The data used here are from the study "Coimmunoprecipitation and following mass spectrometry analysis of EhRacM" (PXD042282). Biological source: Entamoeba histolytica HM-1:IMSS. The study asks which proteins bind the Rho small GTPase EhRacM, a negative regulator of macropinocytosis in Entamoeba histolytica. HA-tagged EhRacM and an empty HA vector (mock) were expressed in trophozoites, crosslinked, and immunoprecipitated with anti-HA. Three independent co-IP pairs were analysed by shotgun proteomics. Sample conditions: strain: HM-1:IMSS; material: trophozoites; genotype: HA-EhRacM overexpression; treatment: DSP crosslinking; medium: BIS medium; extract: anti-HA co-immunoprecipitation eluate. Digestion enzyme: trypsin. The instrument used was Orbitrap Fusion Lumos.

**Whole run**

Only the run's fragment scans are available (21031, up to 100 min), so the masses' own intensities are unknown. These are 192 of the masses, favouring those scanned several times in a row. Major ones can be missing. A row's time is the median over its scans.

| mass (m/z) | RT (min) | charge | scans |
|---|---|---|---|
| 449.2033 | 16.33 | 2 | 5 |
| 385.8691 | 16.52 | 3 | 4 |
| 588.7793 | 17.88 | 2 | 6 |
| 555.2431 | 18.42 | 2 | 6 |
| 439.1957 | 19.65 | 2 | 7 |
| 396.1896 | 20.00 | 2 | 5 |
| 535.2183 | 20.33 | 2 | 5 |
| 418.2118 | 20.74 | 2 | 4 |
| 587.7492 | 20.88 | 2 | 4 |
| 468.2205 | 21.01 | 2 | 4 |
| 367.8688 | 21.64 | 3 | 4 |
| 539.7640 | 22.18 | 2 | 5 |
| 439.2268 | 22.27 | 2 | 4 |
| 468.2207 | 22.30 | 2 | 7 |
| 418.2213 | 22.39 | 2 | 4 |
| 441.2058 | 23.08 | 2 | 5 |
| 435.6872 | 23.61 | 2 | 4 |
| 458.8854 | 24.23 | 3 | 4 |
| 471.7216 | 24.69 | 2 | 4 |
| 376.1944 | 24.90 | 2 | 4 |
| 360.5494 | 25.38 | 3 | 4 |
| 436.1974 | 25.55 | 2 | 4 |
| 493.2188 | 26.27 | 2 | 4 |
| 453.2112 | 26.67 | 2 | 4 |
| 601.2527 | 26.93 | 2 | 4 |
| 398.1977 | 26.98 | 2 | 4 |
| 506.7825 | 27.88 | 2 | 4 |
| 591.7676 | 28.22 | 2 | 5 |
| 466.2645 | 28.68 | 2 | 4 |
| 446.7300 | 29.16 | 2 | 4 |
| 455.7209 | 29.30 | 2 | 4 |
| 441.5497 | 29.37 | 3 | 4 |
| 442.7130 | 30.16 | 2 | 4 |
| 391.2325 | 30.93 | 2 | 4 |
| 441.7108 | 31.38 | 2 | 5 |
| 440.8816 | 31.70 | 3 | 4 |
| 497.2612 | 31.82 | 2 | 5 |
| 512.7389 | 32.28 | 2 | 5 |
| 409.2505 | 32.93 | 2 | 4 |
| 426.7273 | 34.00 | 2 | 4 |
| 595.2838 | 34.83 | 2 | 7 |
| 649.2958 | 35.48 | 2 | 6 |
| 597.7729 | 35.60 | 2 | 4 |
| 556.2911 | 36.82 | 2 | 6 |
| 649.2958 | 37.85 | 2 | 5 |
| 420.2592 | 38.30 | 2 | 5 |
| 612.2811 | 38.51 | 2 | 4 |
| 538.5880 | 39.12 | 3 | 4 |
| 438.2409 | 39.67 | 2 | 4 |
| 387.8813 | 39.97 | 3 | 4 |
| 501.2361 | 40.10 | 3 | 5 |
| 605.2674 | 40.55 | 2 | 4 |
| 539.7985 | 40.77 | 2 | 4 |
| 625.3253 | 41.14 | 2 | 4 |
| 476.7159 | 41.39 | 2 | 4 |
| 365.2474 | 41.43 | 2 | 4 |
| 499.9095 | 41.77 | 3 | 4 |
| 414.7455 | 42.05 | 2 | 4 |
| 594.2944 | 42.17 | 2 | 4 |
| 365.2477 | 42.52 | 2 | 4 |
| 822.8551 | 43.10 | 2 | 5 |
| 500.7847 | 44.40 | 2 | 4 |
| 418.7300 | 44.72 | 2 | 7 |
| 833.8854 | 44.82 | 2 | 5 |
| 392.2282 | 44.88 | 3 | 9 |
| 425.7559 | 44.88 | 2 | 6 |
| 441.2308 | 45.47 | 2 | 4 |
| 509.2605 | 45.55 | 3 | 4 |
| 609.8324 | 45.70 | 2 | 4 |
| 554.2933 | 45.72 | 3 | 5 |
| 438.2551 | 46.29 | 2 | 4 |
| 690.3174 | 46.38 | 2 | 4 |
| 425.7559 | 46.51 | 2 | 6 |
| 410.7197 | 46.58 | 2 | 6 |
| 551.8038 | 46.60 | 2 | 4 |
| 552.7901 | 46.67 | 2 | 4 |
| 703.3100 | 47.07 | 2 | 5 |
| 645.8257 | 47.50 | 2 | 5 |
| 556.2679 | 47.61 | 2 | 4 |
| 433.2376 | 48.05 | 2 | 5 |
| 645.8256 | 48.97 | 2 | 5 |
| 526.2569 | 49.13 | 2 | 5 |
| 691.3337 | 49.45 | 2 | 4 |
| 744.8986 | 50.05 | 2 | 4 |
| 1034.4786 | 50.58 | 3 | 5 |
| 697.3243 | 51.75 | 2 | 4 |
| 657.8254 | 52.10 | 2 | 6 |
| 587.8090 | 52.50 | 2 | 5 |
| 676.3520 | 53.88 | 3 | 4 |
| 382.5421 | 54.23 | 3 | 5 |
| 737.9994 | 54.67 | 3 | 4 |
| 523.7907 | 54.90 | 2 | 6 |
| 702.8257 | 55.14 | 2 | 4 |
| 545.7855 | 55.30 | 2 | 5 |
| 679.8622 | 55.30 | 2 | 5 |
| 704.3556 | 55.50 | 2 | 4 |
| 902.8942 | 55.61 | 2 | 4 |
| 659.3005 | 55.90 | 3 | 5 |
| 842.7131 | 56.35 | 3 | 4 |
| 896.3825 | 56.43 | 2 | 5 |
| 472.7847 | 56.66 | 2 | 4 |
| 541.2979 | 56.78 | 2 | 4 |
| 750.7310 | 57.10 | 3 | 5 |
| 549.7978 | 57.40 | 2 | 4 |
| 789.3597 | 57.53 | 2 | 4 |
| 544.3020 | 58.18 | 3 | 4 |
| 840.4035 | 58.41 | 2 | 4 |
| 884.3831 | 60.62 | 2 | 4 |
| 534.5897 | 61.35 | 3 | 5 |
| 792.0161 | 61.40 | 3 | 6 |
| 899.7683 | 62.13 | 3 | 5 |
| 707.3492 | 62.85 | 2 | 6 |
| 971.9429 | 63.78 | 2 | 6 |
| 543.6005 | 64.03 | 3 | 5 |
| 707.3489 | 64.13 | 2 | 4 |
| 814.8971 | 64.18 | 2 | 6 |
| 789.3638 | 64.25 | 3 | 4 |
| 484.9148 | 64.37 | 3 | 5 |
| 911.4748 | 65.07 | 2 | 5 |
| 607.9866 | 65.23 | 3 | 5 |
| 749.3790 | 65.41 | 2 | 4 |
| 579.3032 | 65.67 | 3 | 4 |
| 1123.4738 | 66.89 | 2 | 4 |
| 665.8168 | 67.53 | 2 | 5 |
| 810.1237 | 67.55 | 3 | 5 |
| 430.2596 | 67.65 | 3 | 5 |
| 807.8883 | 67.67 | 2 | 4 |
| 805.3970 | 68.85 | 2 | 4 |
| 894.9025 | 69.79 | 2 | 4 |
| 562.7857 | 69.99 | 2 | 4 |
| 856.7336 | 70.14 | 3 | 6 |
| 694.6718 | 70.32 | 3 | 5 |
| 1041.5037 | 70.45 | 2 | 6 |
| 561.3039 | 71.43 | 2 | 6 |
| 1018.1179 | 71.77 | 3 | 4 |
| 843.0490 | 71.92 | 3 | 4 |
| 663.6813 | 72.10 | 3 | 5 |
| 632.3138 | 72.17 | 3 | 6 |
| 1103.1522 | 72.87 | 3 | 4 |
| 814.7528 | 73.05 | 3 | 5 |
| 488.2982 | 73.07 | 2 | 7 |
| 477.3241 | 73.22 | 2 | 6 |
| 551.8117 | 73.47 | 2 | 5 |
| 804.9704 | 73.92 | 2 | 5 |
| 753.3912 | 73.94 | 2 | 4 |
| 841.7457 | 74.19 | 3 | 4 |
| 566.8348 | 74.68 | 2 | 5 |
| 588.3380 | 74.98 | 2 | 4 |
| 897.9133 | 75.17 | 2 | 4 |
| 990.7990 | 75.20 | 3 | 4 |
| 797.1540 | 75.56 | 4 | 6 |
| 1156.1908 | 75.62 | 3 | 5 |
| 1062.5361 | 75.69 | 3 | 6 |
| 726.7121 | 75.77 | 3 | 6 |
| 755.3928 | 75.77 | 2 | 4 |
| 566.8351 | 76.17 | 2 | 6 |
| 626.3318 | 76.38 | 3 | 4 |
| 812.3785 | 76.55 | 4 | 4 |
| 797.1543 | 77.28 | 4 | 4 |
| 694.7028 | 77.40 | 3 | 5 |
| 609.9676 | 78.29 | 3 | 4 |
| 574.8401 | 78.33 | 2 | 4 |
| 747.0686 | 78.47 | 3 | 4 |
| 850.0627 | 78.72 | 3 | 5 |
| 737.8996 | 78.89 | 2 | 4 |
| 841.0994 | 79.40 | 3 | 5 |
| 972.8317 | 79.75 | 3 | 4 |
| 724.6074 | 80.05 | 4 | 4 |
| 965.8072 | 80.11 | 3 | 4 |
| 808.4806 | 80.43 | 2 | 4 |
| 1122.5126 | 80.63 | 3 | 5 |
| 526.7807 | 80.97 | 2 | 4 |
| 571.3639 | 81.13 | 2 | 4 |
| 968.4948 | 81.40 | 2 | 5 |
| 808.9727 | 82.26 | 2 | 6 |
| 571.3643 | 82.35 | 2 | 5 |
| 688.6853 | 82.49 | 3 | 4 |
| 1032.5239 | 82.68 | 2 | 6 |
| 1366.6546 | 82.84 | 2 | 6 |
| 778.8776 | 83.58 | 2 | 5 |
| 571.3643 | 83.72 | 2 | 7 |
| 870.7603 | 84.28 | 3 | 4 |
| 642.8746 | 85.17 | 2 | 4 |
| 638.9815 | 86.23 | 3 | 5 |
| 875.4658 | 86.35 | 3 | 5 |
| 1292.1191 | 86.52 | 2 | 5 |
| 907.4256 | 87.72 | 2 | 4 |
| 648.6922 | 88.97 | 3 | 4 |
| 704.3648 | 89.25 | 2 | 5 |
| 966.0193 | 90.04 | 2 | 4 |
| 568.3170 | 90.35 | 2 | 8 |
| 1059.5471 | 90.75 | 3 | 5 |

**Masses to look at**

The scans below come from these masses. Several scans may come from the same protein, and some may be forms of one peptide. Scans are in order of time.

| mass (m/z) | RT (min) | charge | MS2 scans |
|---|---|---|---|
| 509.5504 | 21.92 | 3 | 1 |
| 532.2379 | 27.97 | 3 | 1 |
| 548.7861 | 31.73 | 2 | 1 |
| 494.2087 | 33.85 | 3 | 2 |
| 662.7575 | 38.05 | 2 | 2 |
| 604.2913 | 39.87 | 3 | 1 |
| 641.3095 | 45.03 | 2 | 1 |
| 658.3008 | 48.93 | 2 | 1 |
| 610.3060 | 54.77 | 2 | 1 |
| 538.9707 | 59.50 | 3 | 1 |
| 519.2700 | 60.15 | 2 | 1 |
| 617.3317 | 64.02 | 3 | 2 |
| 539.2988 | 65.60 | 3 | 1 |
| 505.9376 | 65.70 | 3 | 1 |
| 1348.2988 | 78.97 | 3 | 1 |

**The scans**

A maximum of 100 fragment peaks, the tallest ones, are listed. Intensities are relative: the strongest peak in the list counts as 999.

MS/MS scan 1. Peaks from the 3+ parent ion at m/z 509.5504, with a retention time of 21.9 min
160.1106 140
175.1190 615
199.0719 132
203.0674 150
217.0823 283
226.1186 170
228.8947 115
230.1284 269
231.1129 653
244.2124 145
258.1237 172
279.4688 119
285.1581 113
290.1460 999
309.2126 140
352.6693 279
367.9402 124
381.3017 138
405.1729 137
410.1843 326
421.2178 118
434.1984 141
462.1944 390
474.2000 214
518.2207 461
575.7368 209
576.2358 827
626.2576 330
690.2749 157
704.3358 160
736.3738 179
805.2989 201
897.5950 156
Best candidate: QFTDTDDKNGDDR
Match confidence: very strong
Other possibilities: none found
Assignments: 175.1190 (y1), 199.0719 (int TD-H2O), 217.0823 (int TD), 258.1237 (b2-H2O), 290.1460 (y2), 352.6693 (y6++), 405.1729 (y3), 410.1843 (y7++), 462.1944 (y4), 474.2000 (b4-H2O), 518.2207 (y9++), 575.7368 (y10++), 576.2358 (y5), 626.2576 (y11++), 690.2749 (b6-H2O), 704.3358 (y6), 805.2989 (b7-H2O)

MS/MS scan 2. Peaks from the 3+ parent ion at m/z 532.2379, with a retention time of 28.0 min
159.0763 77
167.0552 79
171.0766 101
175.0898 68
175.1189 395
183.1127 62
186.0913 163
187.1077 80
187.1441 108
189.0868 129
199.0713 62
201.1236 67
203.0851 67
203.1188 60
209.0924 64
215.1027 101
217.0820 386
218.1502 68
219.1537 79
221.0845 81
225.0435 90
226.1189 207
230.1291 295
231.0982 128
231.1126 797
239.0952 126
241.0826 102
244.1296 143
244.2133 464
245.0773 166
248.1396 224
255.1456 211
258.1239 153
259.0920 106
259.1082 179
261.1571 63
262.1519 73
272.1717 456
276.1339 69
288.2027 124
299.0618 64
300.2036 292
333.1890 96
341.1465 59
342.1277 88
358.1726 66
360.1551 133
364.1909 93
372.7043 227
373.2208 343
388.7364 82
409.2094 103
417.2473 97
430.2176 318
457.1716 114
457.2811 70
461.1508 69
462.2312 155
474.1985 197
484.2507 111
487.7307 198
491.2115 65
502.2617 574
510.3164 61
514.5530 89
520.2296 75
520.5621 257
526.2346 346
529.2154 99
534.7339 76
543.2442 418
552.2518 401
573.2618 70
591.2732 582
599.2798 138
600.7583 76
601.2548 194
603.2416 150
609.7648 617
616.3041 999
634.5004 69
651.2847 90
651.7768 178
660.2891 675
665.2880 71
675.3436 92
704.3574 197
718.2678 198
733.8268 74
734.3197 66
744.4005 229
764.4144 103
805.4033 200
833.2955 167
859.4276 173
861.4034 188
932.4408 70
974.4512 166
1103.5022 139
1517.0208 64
Best candidate: QFTDEDDKNETPR
Match confidence: very strong
Other possibilities: none found
Assignments: 175.1189 (y1), 189.0868 (int TD-CO), 199.0713 (int TD-H2O), 217.0820 (int TD), 231.0982 (int ET), 244.1296 (int DK), 245.0773 (int DE), 248.1396 (a2), 255.1456 (y2-NH3), 258.1239 (b2-H2O), 259.1082 (b2-NH3), 272.1717 (y2), 276.1339 (b2), 358.1726 (int DKN), 360.1551 (b3-NH3), 364.1909 (y6-NH3++), 372.7043 (y6++), 373.2208 (y3), 430.2176 (y7++), 461.1508 (int TDED), 474.1985 (b4-H2O), 484.2507 (y4-H2O), 487.7307 (y8++), 502.2617 (y4), 526.2346 (precursor-H2O+++), 543.2442 (y9-H2O++), 552.2518 (y9++), 599.2798 (y5-NH3), 600.7583 (y10-H2O++), 601.2548 (y10-NH3++), 603.2416 (b5-H2O), 609.7648 (y10++), 616.3041 (y5), 651.2847 (y11-H2O++), 651.7768 (y11-NH3++), 660.2891 (y11++), 718.2678 (b6-H2O), 733.8268 (y12++), 744.4005 (y6), 833.2955 (b7-H2O), 859.4276 (y7), 974.4512 (y8), 1103.5022 (y9)
Looks chimeric with: EETIEEASR [z=2] - 259.0920 (b2), 262.1519 (y2), 333.1890 (y3), 462.2312 (y4), 591.2732 (y5), 704.3574 (y6), 805.4033 (y7)

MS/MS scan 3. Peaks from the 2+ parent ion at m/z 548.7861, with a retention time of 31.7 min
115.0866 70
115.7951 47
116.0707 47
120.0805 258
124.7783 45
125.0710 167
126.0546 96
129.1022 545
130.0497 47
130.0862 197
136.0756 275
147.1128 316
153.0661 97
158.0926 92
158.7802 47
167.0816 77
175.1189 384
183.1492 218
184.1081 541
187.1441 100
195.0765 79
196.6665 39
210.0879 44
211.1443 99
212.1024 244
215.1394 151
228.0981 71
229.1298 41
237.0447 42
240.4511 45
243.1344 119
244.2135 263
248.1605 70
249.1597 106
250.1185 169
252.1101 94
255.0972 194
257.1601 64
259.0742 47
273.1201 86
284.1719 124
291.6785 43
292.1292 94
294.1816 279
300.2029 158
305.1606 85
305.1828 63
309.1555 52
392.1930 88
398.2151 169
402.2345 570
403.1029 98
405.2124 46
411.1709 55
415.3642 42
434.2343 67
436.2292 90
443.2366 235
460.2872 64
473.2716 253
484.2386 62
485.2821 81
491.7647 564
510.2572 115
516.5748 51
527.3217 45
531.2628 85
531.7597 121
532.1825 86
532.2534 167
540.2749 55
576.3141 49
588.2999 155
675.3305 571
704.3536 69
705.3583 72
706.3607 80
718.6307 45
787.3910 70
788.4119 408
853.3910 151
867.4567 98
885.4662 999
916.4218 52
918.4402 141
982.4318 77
Best candidate: NPPLSDAPGTK
Match confidence: very strong
Other possibilities: none found
Assignments: 129.1022 (y1-H2O), 130.0862 (y1-NH3), 147.1128 (y1), 183.1492 (int PL-CO), 184.1081 (a2), 195.0765 (b2-NH3), 211.1443 (int PL), 212.1024 (b2), 248.1605 (y2), 292.1292 (b3-NH3), 305.1828 (y3), 309.1555 (b3), 402.2345 (y4), 405.2124 (b4-NH3), 434.2343 (y9-H2O++), 443.2366 (y9++), 473.2716 (y5), 484.2386 (int PLSDA), 491.7647 (y10++), 510.2572 (int PPLSD), 540.2749 (precursor-NH3++), 588.2999 (y6), 675.3305 (y7), 788.4119 (y8), 867.4567 (y9-H2O), 885.4662 (y9)

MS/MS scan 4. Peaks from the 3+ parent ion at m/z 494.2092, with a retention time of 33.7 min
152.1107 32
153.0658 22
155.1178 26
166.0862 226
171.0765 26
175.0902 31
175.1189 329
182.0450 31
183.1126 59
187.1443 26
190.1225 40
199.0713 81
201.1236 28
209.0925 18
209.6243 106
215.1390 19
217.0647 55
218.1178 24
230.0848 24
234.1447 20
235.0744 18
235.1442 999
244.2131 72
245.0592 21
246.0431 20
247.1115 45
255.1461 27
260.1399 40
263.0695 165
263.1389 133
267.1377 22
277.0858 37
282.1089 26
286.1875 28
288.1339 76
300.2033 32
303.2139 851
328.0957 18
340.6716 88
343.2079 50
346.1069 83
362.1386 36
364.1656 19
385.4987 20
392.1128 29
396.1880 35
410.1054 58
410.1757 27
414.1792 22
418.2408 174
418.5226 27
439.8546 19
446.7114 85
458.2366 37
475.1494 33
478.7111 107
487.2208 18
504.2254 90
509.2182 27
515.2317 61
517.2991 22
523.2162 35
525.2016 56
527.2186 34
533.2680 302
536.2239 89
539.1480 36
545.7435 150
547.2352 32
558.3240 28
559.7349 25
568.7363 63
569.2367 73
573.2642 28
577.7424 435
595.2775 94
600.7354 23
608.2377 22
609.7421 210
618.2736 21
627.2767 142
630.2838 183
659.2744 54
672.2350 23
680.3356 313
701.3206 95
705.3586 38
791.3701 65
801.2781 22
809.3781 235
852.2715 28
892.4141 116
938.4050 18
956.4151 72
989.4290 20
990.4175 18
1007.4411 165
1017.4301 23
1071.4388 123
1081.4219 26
Best candidate: YVM[+15.9949]DM[+15.9949]EFDDKR
Match confidence: very strong
Other possibilities: none found
Assignments: 152.1107 (y2++), 175.1189 (y1), 209.6243 (y3++), 235.0744 (int M[+15.9949]D-CO), 235.1442 (a2), 247.1115 (int VM[+15.9949]), 263.0695 (int M[+15.9949]D), 263.1389 (b2), 267.1377 (y4++), 277.0858 (int M[+15.9949]E), 286.1875 (y2-NH3), 303.2139 (y2), 340.6716 (y5++), 362.1386 (int VM[+15.9949]D), 392.1128 (int DM[+15.9949]E), 396.1880 (y6-H2O++), 410.1054 (int M[+15.9949]DM[+15.9949]), 410.1757 (b3), 418.2408 (y3), 439.8546 (y10+++), 446.7114 (y7-CH4SO++), 478.7111 (y7++), 504.2254 (y8-CH4SO++), 525.2016 (b4), 527.2186 (y8-H2O++), 533.2680 (y4), 536.2239 (y8++), 539.1480 (int M[+15.9949]DM[+15.9949]E), 577.7424 (y9-CH4SO++), 600.7354 (y9-H2O++), 608.2377 (b5-CH4SO), 609.7421 (y9++), 627.2767 (y10-CH4SO++), 659.2744 (y10++), 672.2350 (b5), 680.3356 (y5), 791.3701 (y6-H2O), 801.2781 (b6), 809.3781 (y6), 892.4141 (y7-CH4SO), 938.4050 (y7-H2O), 956.4151 (y7), 1007.4411 (y8-CH4SO), 1071.4388 (y8)

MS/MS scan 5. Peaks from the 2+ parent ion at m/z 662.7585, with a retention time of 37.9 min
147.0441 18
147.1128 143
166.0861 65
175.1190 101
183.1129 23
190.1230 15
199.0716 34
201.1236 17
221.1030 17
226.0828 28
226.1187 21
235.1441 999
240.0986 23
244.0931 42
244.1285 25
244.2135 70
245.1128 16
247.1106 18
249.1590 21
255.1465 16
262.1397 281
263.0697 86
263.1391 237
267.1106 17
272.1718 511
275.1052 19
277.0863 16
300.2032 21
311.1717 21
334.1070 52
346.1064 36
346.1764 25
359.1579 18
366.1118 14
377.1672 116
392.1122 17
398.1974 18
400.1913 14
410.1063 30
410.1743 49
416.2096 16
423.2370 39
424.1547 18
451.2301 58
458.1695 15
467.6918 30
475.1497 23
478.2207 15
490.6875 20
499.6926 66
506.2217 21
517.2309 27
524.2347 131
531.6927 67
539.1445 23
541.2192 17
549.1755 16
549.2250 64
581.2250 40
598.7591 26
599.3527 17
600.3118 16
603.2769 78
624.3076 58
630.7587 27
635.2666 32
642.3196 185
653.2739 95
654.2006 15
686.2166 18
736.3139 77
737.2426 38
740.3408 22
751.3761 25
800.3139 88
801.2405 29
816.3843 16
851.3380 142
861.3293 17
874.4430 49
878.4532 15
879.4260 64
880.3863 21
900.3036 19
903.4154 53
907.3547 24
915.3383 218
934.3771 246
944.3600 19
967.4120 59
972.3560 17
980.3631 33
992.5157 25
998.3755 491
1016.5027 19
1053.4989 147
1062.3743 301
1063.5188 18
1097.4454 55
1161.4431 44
Compared with scan 4, this peptide measures about 156.10 Da lighter. The peaks in common include that scan's b2 and b3. Moved by the same mass: that scan's y2 to 147.1128 (y1 here), y3 to 262.1397 (y2 here), y4 to 377.1672 (y3 here), y5 to 524.2347 (y4 here), y6 to 653.2739 (y5 here).
Best candidate: YVM[+15.9949]DM[+15.9949]EFDDK
Match confidence: very strong
Other possibilities: none found
Assignments: 147.1128 (y1), 235.1441 (a2), 244.1285 (y2-H2O), 245.1128 (y2-NH3), 247.1106 (int VM[+15.9949]), 262.1397 (y2), 263.0697 (int M[+15.9949]D), 263.1391 (b2), 277.0863 (int M[+15.9949]E), 346.1764 (b3-CH4SO), 359.1579 (y3-H2O), 377.1672 (y3), 392.1122 (int DM[+15.9949]E), 410.1063 (int M[+15.9949]DM[+15.9949]), 410.1743 (b3), 424.1547 (int M[+15.9949]EF), 458.1695 (y7++), 499.6926 (y8-CH4SO++), 506.2217 (y4-H2O), 524.2347 (y4), 531.6927 (y8++), 539.1445 (int M[+15.9949]DM[+15.9949]E), 549.2250 (y9-CH4SO++), 581.2250 (y9++), 630.7587 (precursor-CH4SO++), 635.2666 (y5-H2O), 653.2739 (y5), 736.3139 (y6-CH4SO), 800.3139 (y6), 851.3380 (y7-CH4SO), 915.3383 (y7), 998.3755 (y8-CH4SO), 1062.3743 (y8), 1097.4454 (y9-CH4SO), 1161.4431 (y9)

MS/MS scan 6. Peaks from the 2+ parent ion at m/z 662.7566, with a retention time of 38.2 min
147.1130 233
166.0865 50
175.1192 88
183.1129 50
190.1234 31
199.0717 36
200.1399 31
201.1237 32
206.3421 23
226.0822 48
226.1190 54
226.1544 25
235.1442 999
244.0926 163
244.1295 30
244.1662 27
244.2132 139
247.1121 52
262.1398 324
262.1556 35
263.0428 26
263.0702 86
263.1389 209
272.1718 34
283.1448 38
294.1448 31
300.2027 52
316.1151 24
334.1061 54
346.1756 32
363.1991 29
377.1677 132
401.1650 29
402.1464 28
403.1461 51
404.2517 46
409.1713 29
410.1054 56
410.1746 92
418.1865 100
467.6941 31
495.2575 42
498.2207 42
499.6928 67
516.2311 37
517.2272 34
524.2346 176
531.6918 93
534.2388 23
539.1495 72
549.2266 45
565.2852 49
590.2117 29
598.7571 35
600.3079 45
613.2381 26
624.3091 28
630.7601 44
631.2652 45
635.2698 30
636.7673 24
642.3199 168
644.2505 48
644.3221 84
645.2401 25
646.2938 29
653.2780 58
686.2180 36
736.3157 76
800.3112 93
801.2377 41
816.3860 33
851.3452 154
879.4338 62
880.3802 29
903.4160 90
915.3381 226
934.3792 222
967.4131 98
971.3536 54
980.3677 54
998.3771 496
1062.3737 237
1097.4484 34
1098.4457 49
Same precursor as scan 5 and at about the same time. Shared peaks include scan 5's y2, y3, y4, y5, y6, y7, y8 and y8++.
Best candidate: YVM[+15.9949]DM[+15.9949]EFDDK
Match confidence: very strong
Other possibilities: none found
Assignments: 147.1130 (y1), 235.1442 (a2), 244.1295 (y2-H2O), 247.1121 (int VM[+15.9949]), 262.1398 (y2), 263.0702 (int M[+15.9949]D), 263.1389 (b2), 346.1756 (b3-CH4SO), 377.1677 (y3), 410.1054 (int M[+15.9949]DM[+15.9949]), 410.1746 (b3), 499.6928 (y8-CH4SO++), 524.2346 (y4), 531.6918 (y8++), 539.1495 (int M[+15.9949]DM[+15.9949]E), 630.7601 (precursor-CH4SO++), 631.2652 (precursor-CH4SO++ 13C), 635.2698 (y5-H2O), 653.2780 (y5), 736.3157 (y6-CH4SO), 800.3112 (y6), 851.3452 (y7-CH4SO), 915.3381 (y7), 998.3771 (y8-CH4SO), 1062.3737 (y8), 1097.4484 (y9-CH4SO)

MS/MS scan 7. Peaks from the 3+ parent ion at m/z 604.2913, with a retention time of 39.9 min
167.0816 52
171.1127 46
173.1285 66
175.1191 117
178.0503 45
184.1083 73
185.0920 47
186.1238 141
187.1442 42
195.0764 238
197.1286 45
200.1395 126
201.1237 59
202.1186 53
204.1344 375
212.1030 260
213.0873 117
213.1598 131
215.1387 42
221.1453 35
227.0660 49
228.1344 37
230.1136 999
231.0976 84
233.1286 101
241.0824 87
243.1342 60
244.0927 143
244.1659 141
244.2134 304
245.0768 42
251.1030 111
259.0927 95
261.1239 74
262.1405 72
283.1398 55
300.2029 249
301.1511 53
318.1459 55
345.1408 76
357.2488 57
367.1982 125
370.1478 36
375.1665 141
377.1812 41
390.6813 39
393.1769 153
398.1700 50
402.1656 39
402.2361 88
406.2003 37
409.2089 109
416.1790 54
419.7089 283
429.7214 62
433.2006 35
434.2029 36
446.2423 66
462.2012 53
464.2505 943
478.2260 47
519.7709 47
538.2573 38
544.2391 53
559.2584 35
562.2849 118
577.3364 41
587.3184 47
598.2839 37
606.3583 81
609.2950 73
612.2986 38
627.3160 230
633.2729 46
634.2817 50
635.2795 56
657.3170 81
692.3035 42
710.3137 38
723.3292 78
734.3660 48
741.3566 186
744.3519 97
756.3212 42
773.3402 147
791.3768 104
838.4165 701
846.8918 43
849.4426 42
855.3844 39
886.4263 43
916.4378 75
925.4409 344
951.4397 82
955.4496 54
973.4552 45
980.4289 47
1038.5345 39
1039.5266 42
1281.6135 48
Best candidate: TQDGKDQLSPNYPYGK
Match confidence: very strong
Other possibilities: none found
Assignments: 167.0816 (int SP-H2O), 173.1285 (int LS-CO), 185.0920 (int SP), 186.1238 (y2-H2O), 201.1237 (int LS), 202.1186 (a2), 204.1344 (y2), 212.1030 (b2-H2O), 213.0873 (b2-NH3), 230.1136 (b2), 233.1286 (int YP-CO), 244.0927 (int QD), 261.1239 (int YP), 301.1511 (int DGK), 318.1459 (int PYG), 345.1408 (b3), 367.1982 (y3), 375.1665 (int PNY), 402.1656 (b4), 416.1790 (int DGKD), 419.7089 (y7++), 446.2423 (y4-H2O), 462.2012 (int SPNY), 464.2505 (y4), 478.2260 (b9-H2O++), 519.7709 (y9++), 598.2839 (precursor-H2O+++), 627.3160 (y5), 635.2795 (int PNYPY), 692.3035 (int PNYPYG), 741.3566 (y6), 756.3212 (b7-NH3), 773.3402 (b7), 791.3768 (y14++), 838.4165 (y7), 846.8918 (y15-NH3++), 886.4263 (b8), 925.4409 (y8), 955.4496 (b9-H2O), 973.4552 (b9), 1038.5345 (y9), 1281.6135 (y11)

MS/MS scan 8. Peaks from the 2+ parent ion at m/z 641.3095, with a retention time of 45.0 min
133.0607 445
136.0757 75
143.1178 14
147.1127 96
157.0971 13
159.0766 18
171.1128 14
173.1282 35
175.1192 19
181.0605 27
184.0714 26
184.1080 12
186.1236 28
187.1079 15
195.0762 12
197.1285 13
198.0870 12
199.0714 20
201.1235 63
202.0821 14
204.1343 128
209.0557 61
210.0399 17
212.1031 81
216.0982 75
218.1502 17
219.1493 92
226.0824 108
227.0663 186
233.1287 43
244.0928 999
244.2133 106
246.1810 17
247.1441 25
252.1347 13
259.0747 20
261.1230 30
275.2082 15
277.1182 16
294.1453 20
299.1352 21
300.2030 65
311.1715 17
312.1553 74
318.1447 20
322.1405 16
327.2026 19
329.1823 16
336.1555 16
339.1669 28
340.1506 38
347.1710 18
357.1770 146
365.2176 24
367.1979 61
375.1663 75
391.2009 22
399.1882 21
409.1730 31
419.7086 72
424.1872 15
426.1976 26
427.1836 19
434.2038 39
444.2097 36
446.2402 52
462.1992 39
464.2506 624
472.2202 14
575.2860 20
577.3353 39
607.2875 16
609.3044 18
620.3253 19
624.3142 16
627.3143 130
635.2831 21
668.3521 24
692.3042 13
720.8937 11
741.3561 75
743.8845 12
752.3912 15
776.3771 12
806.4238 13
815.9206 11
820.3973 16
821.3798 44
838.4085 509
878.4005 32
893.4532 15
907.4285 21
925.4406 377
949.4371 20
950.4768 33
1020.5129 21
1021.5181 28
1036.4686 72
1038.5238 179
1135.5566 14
Relative to scan 7, the neutral mass is about 529.25 Da lighter. Recurring here: that scan's y3, y4, y5, y6, y7, y7++, y8 and y9. Shifted by that mass: that scan's b7 to 244.0928 (b2 here), b8 to 357.1770 (b3 here), b9 to 444.2097 (b4 here).
Best candidate: DQLSPNYPYGK
Match confidence: very strong
Other possibilities: none found
Assignments: 136.0757 (imm. Y), 147.1127 (y1), 173.1282 (int LS-CO), 184.1080 (int PN-CO), 186.1236 (y2-H2O), 187.1079 (y2-NH3), 201.1235 (int LS), 204.1343 (y2), 212.1031 (int PN), 216.0982 (a2), 226.0824 (b2-H2O), 227.0663 (b2-NH3), 233.1287 (int YP-CO), 244.0928 (b2), 261.1230 (int YP), 299.1352 (int SPN), 318.1447 (int PYG), 329.1823 (a3), 339.1669 (b3-H2O), 340.1506 (b3-NH3), 357.1770 (b3), 367.1979 (y3), 375.1663 (int PNY), 419.7086 (y7++), 424.1872 (int YPY), 426.1976 (b4-H2O), 427.1836 (b4-NH3), 444.2097 (b4), 446.2402 (y4-H2O), 462.1992 (int SPNY), 464.2506 (y4), 472.2202 (int PNYP), 575.2860 (y10-NH3++), 627.3143 (y5), 635.2831 (int PNYPY), 692.3042 (int PNYPYG), 741.3561 (y6), 821.3798 (y7-NH3), 838.4085 (y7), 907.4285 (y8-H2O), 925.4406 (y8), 1020.5129 (y9-H2O), 1038.5238 (y9)

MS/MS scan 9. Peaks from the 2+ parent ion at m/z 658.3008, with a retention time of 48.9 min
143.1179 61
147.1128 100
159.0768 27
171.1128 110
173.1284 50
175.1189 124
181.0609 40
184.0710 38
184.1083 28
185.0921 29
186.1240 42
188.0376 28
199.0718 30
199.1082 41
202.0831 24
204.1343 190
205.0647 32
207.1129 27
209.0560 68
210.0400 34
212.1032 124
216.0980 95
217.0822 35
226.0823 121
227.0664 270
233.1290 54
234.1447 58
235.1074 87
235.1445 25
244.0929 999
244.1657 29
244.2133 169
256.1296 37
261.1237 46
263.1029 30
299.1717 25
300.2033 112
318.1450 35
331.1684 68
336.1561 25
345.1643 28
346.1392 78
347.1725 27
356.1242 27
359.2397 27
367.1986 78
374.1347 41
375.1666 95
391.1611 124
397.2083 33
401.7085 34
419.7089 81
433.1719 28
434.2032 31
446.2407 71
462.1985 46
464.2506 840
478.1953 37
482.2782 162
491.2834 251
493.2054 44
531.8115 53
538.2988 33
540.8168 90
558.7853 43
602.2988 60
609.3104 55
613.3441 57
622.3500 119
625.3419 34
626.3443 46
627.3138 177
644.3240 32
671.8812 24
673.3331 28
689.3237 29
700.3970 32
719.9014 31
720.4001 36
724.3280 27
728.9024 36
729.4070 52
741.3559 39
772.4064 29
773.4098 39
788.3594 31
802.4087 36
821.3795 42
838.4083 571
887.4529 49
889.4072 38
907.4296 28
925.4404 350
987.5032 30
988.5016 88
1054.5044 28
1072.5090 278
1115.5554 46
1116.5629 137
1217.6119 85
Best candidate: DQFSPNYPYGK
Match confidence: very strong
Other possibilities: none found
Assignments: 147.1128 (y1), 184.1083 (int PN-CO), 185.0921 (int SP), 186.1240 (y2-H2O), 204.1343 (y2), 207.1129 (int FS-CO), 212.1032 (int PN), 216.0980 (a2), 226.0823 (b2-H2O), 227.0664 (b2-NH3), 233.1290 (int YP-CO), 235.1074 (int FS), 244.0929 (b2), 261.1237 (int YP), 318.1450 (int PYG), 367.1986 (y3), 374.1347 (b3-NH3), 375.1666 (int PNY), 391.1611 (b3), 419.7089 (y7++), 446.2407 (y4-H2O), 462.1985 (int SPNY), 464.2506 (y4), 478.1953 (b4), 627.3138 (y5), 724.3280 (y6-NH3), 741.3559 (y6), 821.3795 (y7-NH3), 838.4083 (y7), 907.4296 (y8-H2O), 925.4404 (y8), 1054.5044 (y9-H2O), 1072.5090 (y9)

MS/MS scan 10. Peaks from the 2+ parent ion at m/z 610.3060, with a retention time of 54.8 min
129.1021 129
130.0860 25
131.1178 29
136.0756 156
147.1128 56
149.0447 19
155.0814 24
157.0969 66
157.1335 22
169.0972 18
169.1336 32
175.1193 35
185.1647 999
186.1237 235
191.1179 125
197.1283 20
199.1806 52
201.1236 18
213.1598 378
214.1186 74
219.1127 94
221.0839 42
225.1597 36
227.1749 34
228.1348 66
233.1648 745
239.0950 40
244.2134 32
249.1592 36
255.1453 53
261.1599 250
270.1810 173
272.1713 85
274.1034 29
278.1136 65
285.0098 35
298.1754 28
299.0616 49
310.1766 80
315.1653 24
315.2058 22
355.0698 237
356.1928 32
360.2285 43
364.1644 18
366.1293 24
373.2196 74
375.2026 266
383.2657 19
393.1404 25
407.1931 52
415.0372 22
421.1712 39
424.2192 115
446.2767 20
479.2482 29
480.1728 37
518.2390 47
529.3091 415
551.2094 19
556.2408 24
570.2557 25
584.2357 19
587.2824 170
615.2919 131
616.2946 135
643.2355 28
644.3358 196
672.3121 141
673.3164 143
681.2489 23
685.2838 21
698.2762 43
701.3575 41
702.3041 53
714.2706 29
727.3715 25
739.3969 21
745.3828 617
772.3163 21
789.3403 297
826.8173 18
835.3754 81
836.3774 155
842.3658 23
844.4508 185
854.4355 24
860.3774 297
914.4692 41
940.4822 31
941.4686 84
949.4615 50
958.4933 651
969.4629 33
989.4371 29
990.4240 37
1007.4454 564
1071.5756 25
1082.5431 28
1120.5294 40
Best candidate: VIFASDYNYK
Match confidence: very strong
Other possibilities: none found
Assignments: 129.1021 (y1-H2O), 130.0860 (y1-NH3), 136.0756 (imm. Y), 147.1128 (y1), 185.1647 (a2), 213.1598 (b2), 274.1034 (int ASD), 310.1766 (y2), 360.2285 (b3), 366.1293 (int SDY), 393.1404 (int DYN), 407.1931 (y3-NH3), 421.1712 (int FASD), 424.2192 (y3), 480.1728 (int SDYN), 570.2557 (y4-NH3), 587.2824 (y4), 685.2838 (y5-NH3), 702.3041 (y5), 772.3163 (y6-NH3), 789.3403 (y6), 842.3658 (y7-H2O), 860.3774 (y7), 989.4371 (y8-H2O), 990.4240 (y8-NH3), 1007.4454 (y8), 1120.5294 (y9)
Looks chimeric with: GVLLYGPPGC[+57.0215]GK [z=2] - 157.0969 (b2), 270.1810 (b3), 364.1644 (y3), 383.2657 (b4), 518.2390 (y5), 615.2919 (y6), 672.3121 (y7), 835.3754 (y8)

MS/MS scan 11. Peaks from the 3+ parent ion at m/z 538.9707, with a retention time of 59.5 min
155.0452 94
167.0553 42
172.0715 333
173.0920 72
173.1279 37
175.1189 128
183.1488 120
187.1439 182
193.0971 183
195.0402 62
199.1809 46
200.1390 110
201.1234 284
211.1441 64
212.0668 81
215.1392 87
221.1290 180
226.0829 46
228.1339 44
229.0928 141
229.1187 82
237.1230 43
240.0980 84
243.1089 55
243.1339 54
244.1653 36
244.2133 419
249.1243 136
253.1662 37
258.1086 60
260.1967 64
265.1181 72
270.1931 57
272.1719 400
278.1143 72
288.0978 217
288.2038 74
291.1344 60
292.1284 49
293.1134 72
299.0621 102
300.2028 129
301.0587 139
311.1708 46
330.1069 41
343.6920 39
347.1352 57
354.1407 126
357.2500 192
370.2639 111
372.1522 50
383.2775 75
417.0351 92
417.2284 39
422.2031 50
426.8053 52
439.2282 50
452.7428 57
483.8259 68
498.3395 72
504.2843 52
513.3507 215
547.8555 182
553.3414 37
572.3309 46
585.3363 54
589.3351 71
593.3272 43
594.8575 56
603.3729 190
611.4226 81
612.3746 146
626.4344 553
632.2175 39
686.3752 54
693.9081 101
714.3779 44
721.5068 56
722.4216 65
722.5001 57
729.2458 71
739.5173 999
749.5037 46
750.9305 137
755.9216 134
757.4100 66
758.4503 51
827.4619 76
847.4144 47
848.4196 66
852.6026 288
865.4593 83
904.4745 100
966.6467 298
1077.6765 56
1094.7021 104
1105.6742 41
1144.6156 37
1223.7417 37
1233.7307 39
Best candidate: NGGYEQNILLRPLK
Match confidence: very strong
Other possibilities: none found
Assignments: 155.0452 (b2-NH3), 172.0715 (b2), 183.1488 (int PL-CO), 200.1390 (int NI-CO), 211.1441 (int PL), 212.0668 (b3-NH3), 228.1339 (int NI), 229.0928 (b3), 240.0980 (int EQ-H2O), 243.1089 (int QN), 258.1086 (int EQ), 260.1967 (y2), 265.1181 (int YE-CO), 270.1931 (int LR), 278.1143 (int GGY), 293.1134 (int YE), 354.1407 (int EQN-H2O), 357.2500 (y3), 370.2639 (y6++), 372.1522 (int EQN), 383.2775 (int LLR), 426.8053 (y7++), 483.8259 (y8++), 513.3507 (y4), 547.8555 (y9++), 603.3729 (y10-H2O++), 612.3746 (y10++), 626.4344 (y5), 693.9081 (y11++), 722.4216 (y12++), 739.5173 (y6), 750.9305 (y13++), 852.6026 (y7), 966.6467 (y8), 1077.6765 (y9-NH3), 1094.7021 (y9), 1223.7417 (y10)

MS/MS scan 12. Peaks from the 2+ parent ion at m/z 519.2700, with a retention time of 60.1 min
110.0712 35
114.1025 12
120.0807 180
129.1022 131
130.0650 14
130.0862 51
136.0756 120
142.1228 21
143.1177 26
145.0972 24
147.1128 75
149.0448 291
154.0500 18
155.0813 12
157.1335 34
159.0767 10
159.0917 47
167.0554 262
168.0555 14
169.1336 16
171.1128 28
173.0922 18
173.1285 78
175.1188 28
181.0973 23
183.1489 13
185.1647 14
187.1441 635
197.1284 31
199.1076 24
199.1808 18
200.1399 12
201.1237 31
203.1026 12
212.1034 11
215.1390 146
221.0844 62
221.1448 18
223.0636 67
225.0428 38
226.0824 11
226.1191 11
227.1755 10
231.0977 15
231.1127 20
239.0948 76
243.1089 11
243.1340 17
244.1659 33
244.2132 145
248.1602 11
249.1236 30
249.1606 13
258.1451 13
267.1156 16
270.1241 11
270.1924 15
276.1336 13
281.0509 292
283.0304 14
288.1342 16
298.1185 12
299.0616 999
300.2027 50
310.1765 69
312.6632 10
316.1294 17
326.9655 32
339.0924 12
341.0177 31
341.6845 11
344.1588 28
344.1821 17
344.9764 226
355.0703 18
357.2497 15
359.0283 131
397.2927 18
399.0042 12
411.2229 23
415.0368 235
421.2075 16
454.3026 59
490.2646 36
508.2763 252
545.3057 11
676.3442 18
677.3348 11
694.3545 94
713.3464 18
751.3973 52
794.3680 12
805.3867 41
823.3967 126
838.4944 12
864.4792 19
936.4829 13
Best candidate: TLEWPTYK
Match confidence: very strong
Other possibilities: none found
Assignments: 129.1022 (y1-H2O), 130.0862 (y1-NH3), 136.0756 (imm. Y), 147.1128 (y1), 159.0917 (imm. W), 187.1441 (a2), 197.1284 (b2-H2O), 215.1390 (b2), 310.1765 (y2), 344.1821 (b3), 411.2229 (y3), 490.2646 (y4-H2O), 508.2763 (y4), 676.3442 (y5-H2O), 677.3348 (y5-NH3), 694.3545 (y5), 805.3867 (y6-H2O), 823.3967 (y6), 936.4829 (y7)

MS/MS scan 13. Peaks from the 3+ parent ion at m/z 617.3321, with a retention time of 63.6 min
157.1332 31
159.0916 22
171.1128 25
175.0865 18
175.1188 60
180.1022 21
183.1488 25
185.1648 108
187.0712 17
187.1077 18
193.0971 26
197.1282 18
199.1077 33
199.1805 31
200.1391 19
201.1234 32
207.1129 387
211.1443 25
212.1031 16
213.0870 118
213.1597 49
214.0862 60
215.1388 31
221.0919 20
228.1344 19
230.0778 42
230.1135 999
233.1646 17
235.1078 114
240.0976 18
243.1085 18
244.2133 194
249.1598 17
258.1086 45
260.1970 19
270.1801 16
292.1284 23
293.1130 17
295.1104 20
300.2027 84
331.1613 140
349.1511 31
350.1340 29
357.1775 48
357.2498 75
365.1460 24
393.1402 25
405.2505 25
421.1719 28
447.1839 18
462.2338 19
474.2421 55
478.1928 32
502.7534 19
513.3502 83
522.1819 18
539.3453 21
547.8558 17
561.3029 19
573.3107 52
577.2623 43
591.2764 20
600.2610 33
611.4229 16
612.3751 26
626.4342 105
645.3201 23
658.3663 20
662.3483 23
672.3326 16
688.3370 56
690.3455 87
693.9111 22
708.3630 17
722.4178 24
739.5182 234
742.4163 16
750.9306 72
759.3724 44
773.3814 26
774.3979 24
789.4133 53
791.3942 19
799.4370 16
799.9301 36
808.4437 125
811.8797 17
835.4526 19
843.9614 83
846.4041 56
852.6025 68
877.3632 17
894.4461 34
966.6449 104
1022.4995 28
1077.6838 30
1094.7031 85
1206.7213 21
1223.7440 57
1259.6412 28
Relative to scan 11, this peptide measures about 235.08 Da heavier. Shared peaks include that scan's y8, y9, y9++, y10, y10++, y11++, y12++ and y13++.
Best candidate: YAN[+0.9840]GGYEQNILLRPLK
Match confidence: very strong
Other possibilities: none found
Assignments: 207.1129 (a2), 230.0778 (int N[+0.9840]GG), 235.1078 (b2), 260.1970 (y2), 350.1340 (b3), 357.2498 (y3), 393.1402 (int N[+0.9840]GGY), 421.1719 (int YEQ), 478.1928 (int GYEQ), 513.3502 (y4), 539.3453 (y9-NH3++), 547.8558 (y9++), 612.3751 (y10++), 626.4342 (y5), 693.9111 (y11++), 722.4178 (y12++), 739.5182 (y6), 742.4163 (y13-NH3++), 750.9306 (y13++), 799.4370 (y14-H2O++), 799.9301 (y14-NH3++), 808.4437 (y14++), 835.4526 (y15-NH3++), 843.9614 (y15++), 852.6025 (y7), 966.6449 (y8), 1077.6838 (y9-NH3), 1094.7031 (y9), 1206.7213 (y10-NH3), 1223.7440 (y10)

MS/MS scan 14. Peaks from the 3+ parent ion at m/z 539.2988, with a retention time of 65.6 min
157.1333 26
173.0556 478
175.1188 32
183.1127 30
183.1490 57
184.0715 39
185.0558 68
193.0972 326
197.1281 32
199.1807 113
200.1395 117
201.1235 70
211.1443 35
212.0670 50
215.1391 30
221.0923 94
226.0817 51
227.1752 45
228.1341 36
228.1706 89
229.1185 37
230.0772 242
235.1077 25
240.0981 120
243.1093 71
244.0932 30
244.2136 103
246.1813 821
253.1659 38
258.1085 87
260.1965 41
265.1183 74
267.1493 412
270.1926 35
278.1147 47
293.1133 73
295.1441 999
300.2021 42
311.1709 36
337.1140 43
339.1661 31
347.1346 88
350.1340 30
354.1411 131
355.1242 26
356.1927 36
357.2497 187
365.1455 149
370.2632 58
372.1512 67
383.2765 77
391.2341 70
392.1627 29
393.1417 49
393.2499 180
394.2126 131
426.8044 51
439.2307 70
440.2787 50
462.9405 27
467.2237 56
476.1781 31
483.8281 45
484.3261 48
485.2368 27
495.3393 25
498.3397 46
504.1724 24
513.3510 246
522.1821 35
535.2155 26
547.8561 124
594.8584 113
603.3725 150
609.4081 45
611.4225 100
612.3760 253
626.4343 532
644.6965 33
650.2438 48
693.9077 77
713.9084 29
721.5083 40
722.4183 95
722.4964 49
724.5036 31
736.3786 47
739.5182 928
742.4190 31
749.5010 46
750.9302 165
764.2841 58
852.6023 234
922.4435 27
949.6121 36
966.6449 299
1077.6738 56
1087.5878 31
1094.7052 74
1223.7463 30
Relative to scan 11, the neutral mass is about 0.98 Da heavier. The peaks in common include scan 11's y8++, y9, y9++, y10, y10++, y11++, y12++ and y13++. Shifted by that mass: that scan's b2 to 173.0556, b3 to 230.0772.
Best candidate: N[+0.9840]GGYEQNILLRPLK
Match confidence: very strong
Other possibilities: none found
Assignments: 173.0556 (b2), 183.1490 (int PL-CO), 193.0972 (int GY-CO), 199.1807 (int IL-CO), 200.1395 (int NI-CO), 211.1443 (int PL), 212.0670 (b3-H2O), 221.0923 (int GY), 227.1752 (int IL), 228.1341 (int NI), 230.0772 (b3), 240.0981 (int EQ-H2O), 243.1093 (int QN), 258.1085 (int EQ), 260.1965 (y2), 265.1183 (int YE-CO), 270.1926 (int LR), 278.1147 (int GGY), 293.1133 (int YE), 350.1340 (int GYE), 354.1411 (int EQN-H2O), 356.1927 (int QNI), 357.2497 (y3), 365.1455 (a4), 370.2632 (y6++), 372.1512 (int EQN), 383.2765 (int LLR), 393.1417 (b4), 426.8044 (y7++), 462.9405 (y11+++), 483.8281 (y8++), 484.3261 (y8++ 13C), 485.2368 (int EQNI), 495.3393 (y4-H2O), 504.1724 (b5-H2O), 513.3510 (y4), 522.1821 (b5), 535.2155 (int YEQN), 547.8561 (y9++), 603.3725 (y10-H2O++), 609.4081 (y5-NH3), 612.3760 (y10++), 626.4343 (y5), 650.2438 (b6), 693.9077 (y11++), 713.9084 (y12-NH3++), 722.4183 (y12++), 722.4964 (y6-NH3), 739.5182 (y6), 742.4190 (y13-NH3++), 750.9302 (y13++), 764.2841 (b7), 852.6023 (y7), 949.6121 (y8-NH3), 966.6449 (y8), 1077.6738 (y9-NH3), 1094.7052 (y9), 1223.7463 (y10)

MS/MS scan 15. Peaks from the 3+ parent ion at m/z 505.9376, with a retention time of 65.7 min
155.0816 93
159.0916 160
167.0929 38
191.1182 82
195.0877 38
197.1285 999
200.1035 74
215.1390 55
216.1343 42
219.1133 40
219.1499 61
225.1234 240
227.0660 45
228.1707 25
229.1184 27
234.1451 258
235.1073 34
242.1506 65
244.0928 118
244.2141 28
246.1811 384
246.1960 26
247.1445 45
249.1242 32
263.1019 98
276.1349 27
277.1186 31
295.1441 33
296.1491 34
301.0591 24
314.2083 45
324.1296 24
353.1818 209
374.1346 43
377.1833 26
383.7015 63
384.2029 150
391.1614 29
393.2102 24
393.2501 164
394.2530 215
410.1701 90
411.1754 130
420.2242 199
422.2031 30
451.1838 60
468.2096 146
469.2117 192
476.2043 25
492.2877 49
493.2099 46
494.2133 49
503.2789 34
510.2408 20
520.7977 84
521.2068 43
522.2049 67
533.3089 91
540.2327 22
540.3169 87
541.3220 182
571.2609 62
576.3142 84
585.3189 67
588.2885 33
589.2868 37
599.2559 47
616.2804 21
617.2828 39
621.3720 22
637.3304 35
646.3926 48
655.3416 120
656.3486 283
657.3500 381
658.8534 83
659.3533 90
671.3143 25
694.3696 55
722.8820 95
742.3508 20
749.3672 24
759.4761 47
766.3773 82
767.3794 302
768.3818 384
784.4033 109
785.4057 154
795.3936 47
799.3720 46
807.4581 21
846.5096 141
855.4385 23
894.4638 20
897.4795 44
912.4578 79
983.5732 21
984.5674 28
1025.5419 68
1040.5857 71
Best candidate: AGAFEGHSLIIWSK
Match confidence: very strong
Other possibilities: none found
Assignments: 159.0916 (imm. W), 200.1035 (b3), 216.1343 (y2-H2O), 234.1451 (y2), 420.2242 (y3), 492.2877 (y8++), 520.7977 (y9++), 533.3089 (y4), 576.3142 (y10-H2O++), 585.3189 (y10++), 646.3926 (y5), 658.8534 (y11++), 659.3533 (y11++ 13C), 694.3696 (y12++), 722.8820 (y13++), 759.4761 (y6), 846.5096 (y7), 983.5732 (y8), 1040.5857 (y9)

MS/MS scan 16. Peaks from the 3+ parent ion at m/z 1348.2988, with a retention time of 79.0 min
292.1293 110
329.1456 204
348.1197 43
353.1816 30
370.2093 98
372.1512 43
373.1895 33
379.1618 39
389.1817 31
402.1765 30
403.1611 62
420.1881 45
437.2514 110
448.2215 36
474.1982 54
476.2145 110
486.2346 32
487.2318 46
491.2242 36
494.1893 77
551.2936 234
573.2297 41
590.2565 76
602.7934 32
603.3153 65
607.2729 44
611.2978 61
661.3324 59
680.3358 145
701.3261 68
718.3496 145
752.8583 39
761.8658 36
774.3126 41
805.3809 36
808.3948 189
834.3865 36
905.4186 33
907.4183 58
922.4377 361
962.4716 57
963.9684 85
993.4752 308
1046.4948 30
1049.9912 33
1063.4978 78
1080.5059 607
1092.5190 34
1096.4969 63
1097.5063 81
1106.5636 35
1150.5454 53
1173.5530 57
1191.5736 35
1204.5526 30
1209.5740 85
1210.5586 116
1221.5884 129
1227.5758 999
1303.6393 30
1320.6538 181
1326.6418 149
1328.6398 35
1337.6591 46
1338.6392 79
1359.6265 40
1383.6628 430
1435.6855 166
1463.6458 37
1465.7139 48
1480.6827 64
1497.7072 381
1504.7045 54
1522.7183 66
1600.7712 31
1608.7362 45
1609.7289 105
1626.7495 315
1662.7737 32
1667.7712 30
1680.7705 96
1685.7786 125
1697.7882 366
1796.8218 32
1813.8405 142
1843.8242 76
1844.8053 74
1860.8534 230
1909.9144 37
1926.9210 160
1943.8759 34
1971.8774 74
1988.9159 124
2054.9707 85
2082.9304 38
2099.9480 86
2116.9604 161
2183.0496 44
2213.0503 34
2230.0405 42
Best candidate: DVNFNKPFTSAVDSYQIQQYAENGVFSANQENYVR
Match confidence: very strong
Other possibilities: none found
Assignments: 292.1293 (int YQ), 329.1456 (b3), 370.2093 (int QIQ), 372.1512 (int NQE), 379.1618 (int SYQ), 420.1881 (int QQY), 437.2514 (y3), 448.2215 (a4), 476.2145 (b4), 491.2242 (int QQYA), 494.1893 (int DSYQ), 551.2936 (y4), 573.2297 (b5-NH3), 590.2565 (b5), 603.3153 (int PFTSAV), 611.2978 (b11++), 680.3358 (y5), 701.3261 (b6-NH3), 718.3496 (b6), 752.8583 (b14-H2O++), 761.8658 (b14++), 808.3948 (y6), 834.3865 (b15-H2O++), 905.4186 (y7-NH3), 907.4183 (b16++), 922.4377 (y7), 962.4716 (b8), 963.9684 (b17++), 993.4752 (y8), 1046.4948 (b9-NH3), 1049.9912 (y18-H2O++), 1080.5059 (y9), 1150.5454 (b10), 1173.5530 (b20++), 1204.5526 (b11-NH3), 1209.5740 (y10-H2O), 1210.5586 (y10-NH3), 1221.5884 (b11), 1227.5758 (y10), 1303.6393 (b12-NH3), 1320.6538 (b12), 1326.6418 (y11), 1383.6628 (y12), 1435.6855 (b13), 1480.6827 (y13-NH3), 1497.7072 (y13), 1504.7045 (b14-H2O), 1522.7183 (b14), 1608.7362 (y14-H2O), 1609.7289 (y14-NH3), 1626.7495 (y14), 1667.7712 (b15-H2O), 1680.7705 (y15-NH3), 1685.7786 (b15), 1697.7882 (y15), 1796.8218 (b16-NH3), 1813.8405 (b16), 1843.8242 (y16-NH3), 1860.8534 (y16), 1926.9210 (b17), 1971.8774 (y17-NH3), 1988.9159 (y17), 2054.9707 (b18), 2099.9480 (y18-NH3), 2116.9604 (y18), 2183.0496 (b19), 2230.0405 (y19)

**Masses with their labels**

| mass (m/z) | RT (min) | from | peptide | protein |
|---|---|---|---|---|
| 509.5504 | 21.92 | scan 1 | QFTDTDDKNGDDR | a variant or close relative of lgl1 |
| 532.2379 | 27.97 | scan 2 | QFTDEDDKNETPR | a variant or close relative of lgl1 |
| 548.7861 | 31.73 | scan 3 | NPPLSDAPGTK | a variant or close relative of lgl1 |
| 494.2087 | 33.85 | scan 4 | YVM[+15.9949]DM[+15.9949]EFDDKR | lgl1 |
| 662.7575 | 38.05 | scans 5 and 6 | YVM[+15.9949]DM[+15.9949]EFDDK | lgl1 |
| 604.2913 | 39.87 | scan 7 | TQDGKDQLSPNYPYGK | lgl1 |
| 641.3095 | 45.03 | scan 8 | DQLSPNYPYGK | lgl1 |
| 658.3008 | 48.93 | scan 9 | DQFSPNYPYGK | a variant or close relative of lgl1 |
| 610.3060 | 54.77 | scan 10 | VIFASDYNYK | lgl1 |
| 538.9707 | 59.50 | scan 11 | NGGYEQNILLRPLK | lgl1 |
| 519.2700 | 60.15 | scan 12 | TLEWPTYK | a variant or close relative of lgl1 |
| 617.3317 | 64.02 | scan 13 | YAN[+0.9840]GGYEQNILLRPLK | a variant or close relative of lgl1 |
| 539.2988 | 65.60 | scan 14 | N[+0.9840]GGYEQNILLRPLK | lgl1 |
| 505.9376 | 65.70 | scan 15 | AGAFEGHSLIIWSK | a variant or close relative of lgl1 |
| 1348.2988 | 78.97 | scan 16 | DVNFNKPFTSAVDSYQIQQYAENGVFSANQENYVR | lgl1 |

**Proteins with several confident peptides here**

- Scans 1, 2, 3, 4, 5, 6, 7, 8, 9, 10, 11, 12, 13, 14, 15 and 16: 14 peptides of Galactose/N-acetyl-D-galactosamine lectin light subunit 1 (lgl1, Q03077) or of its close relatives.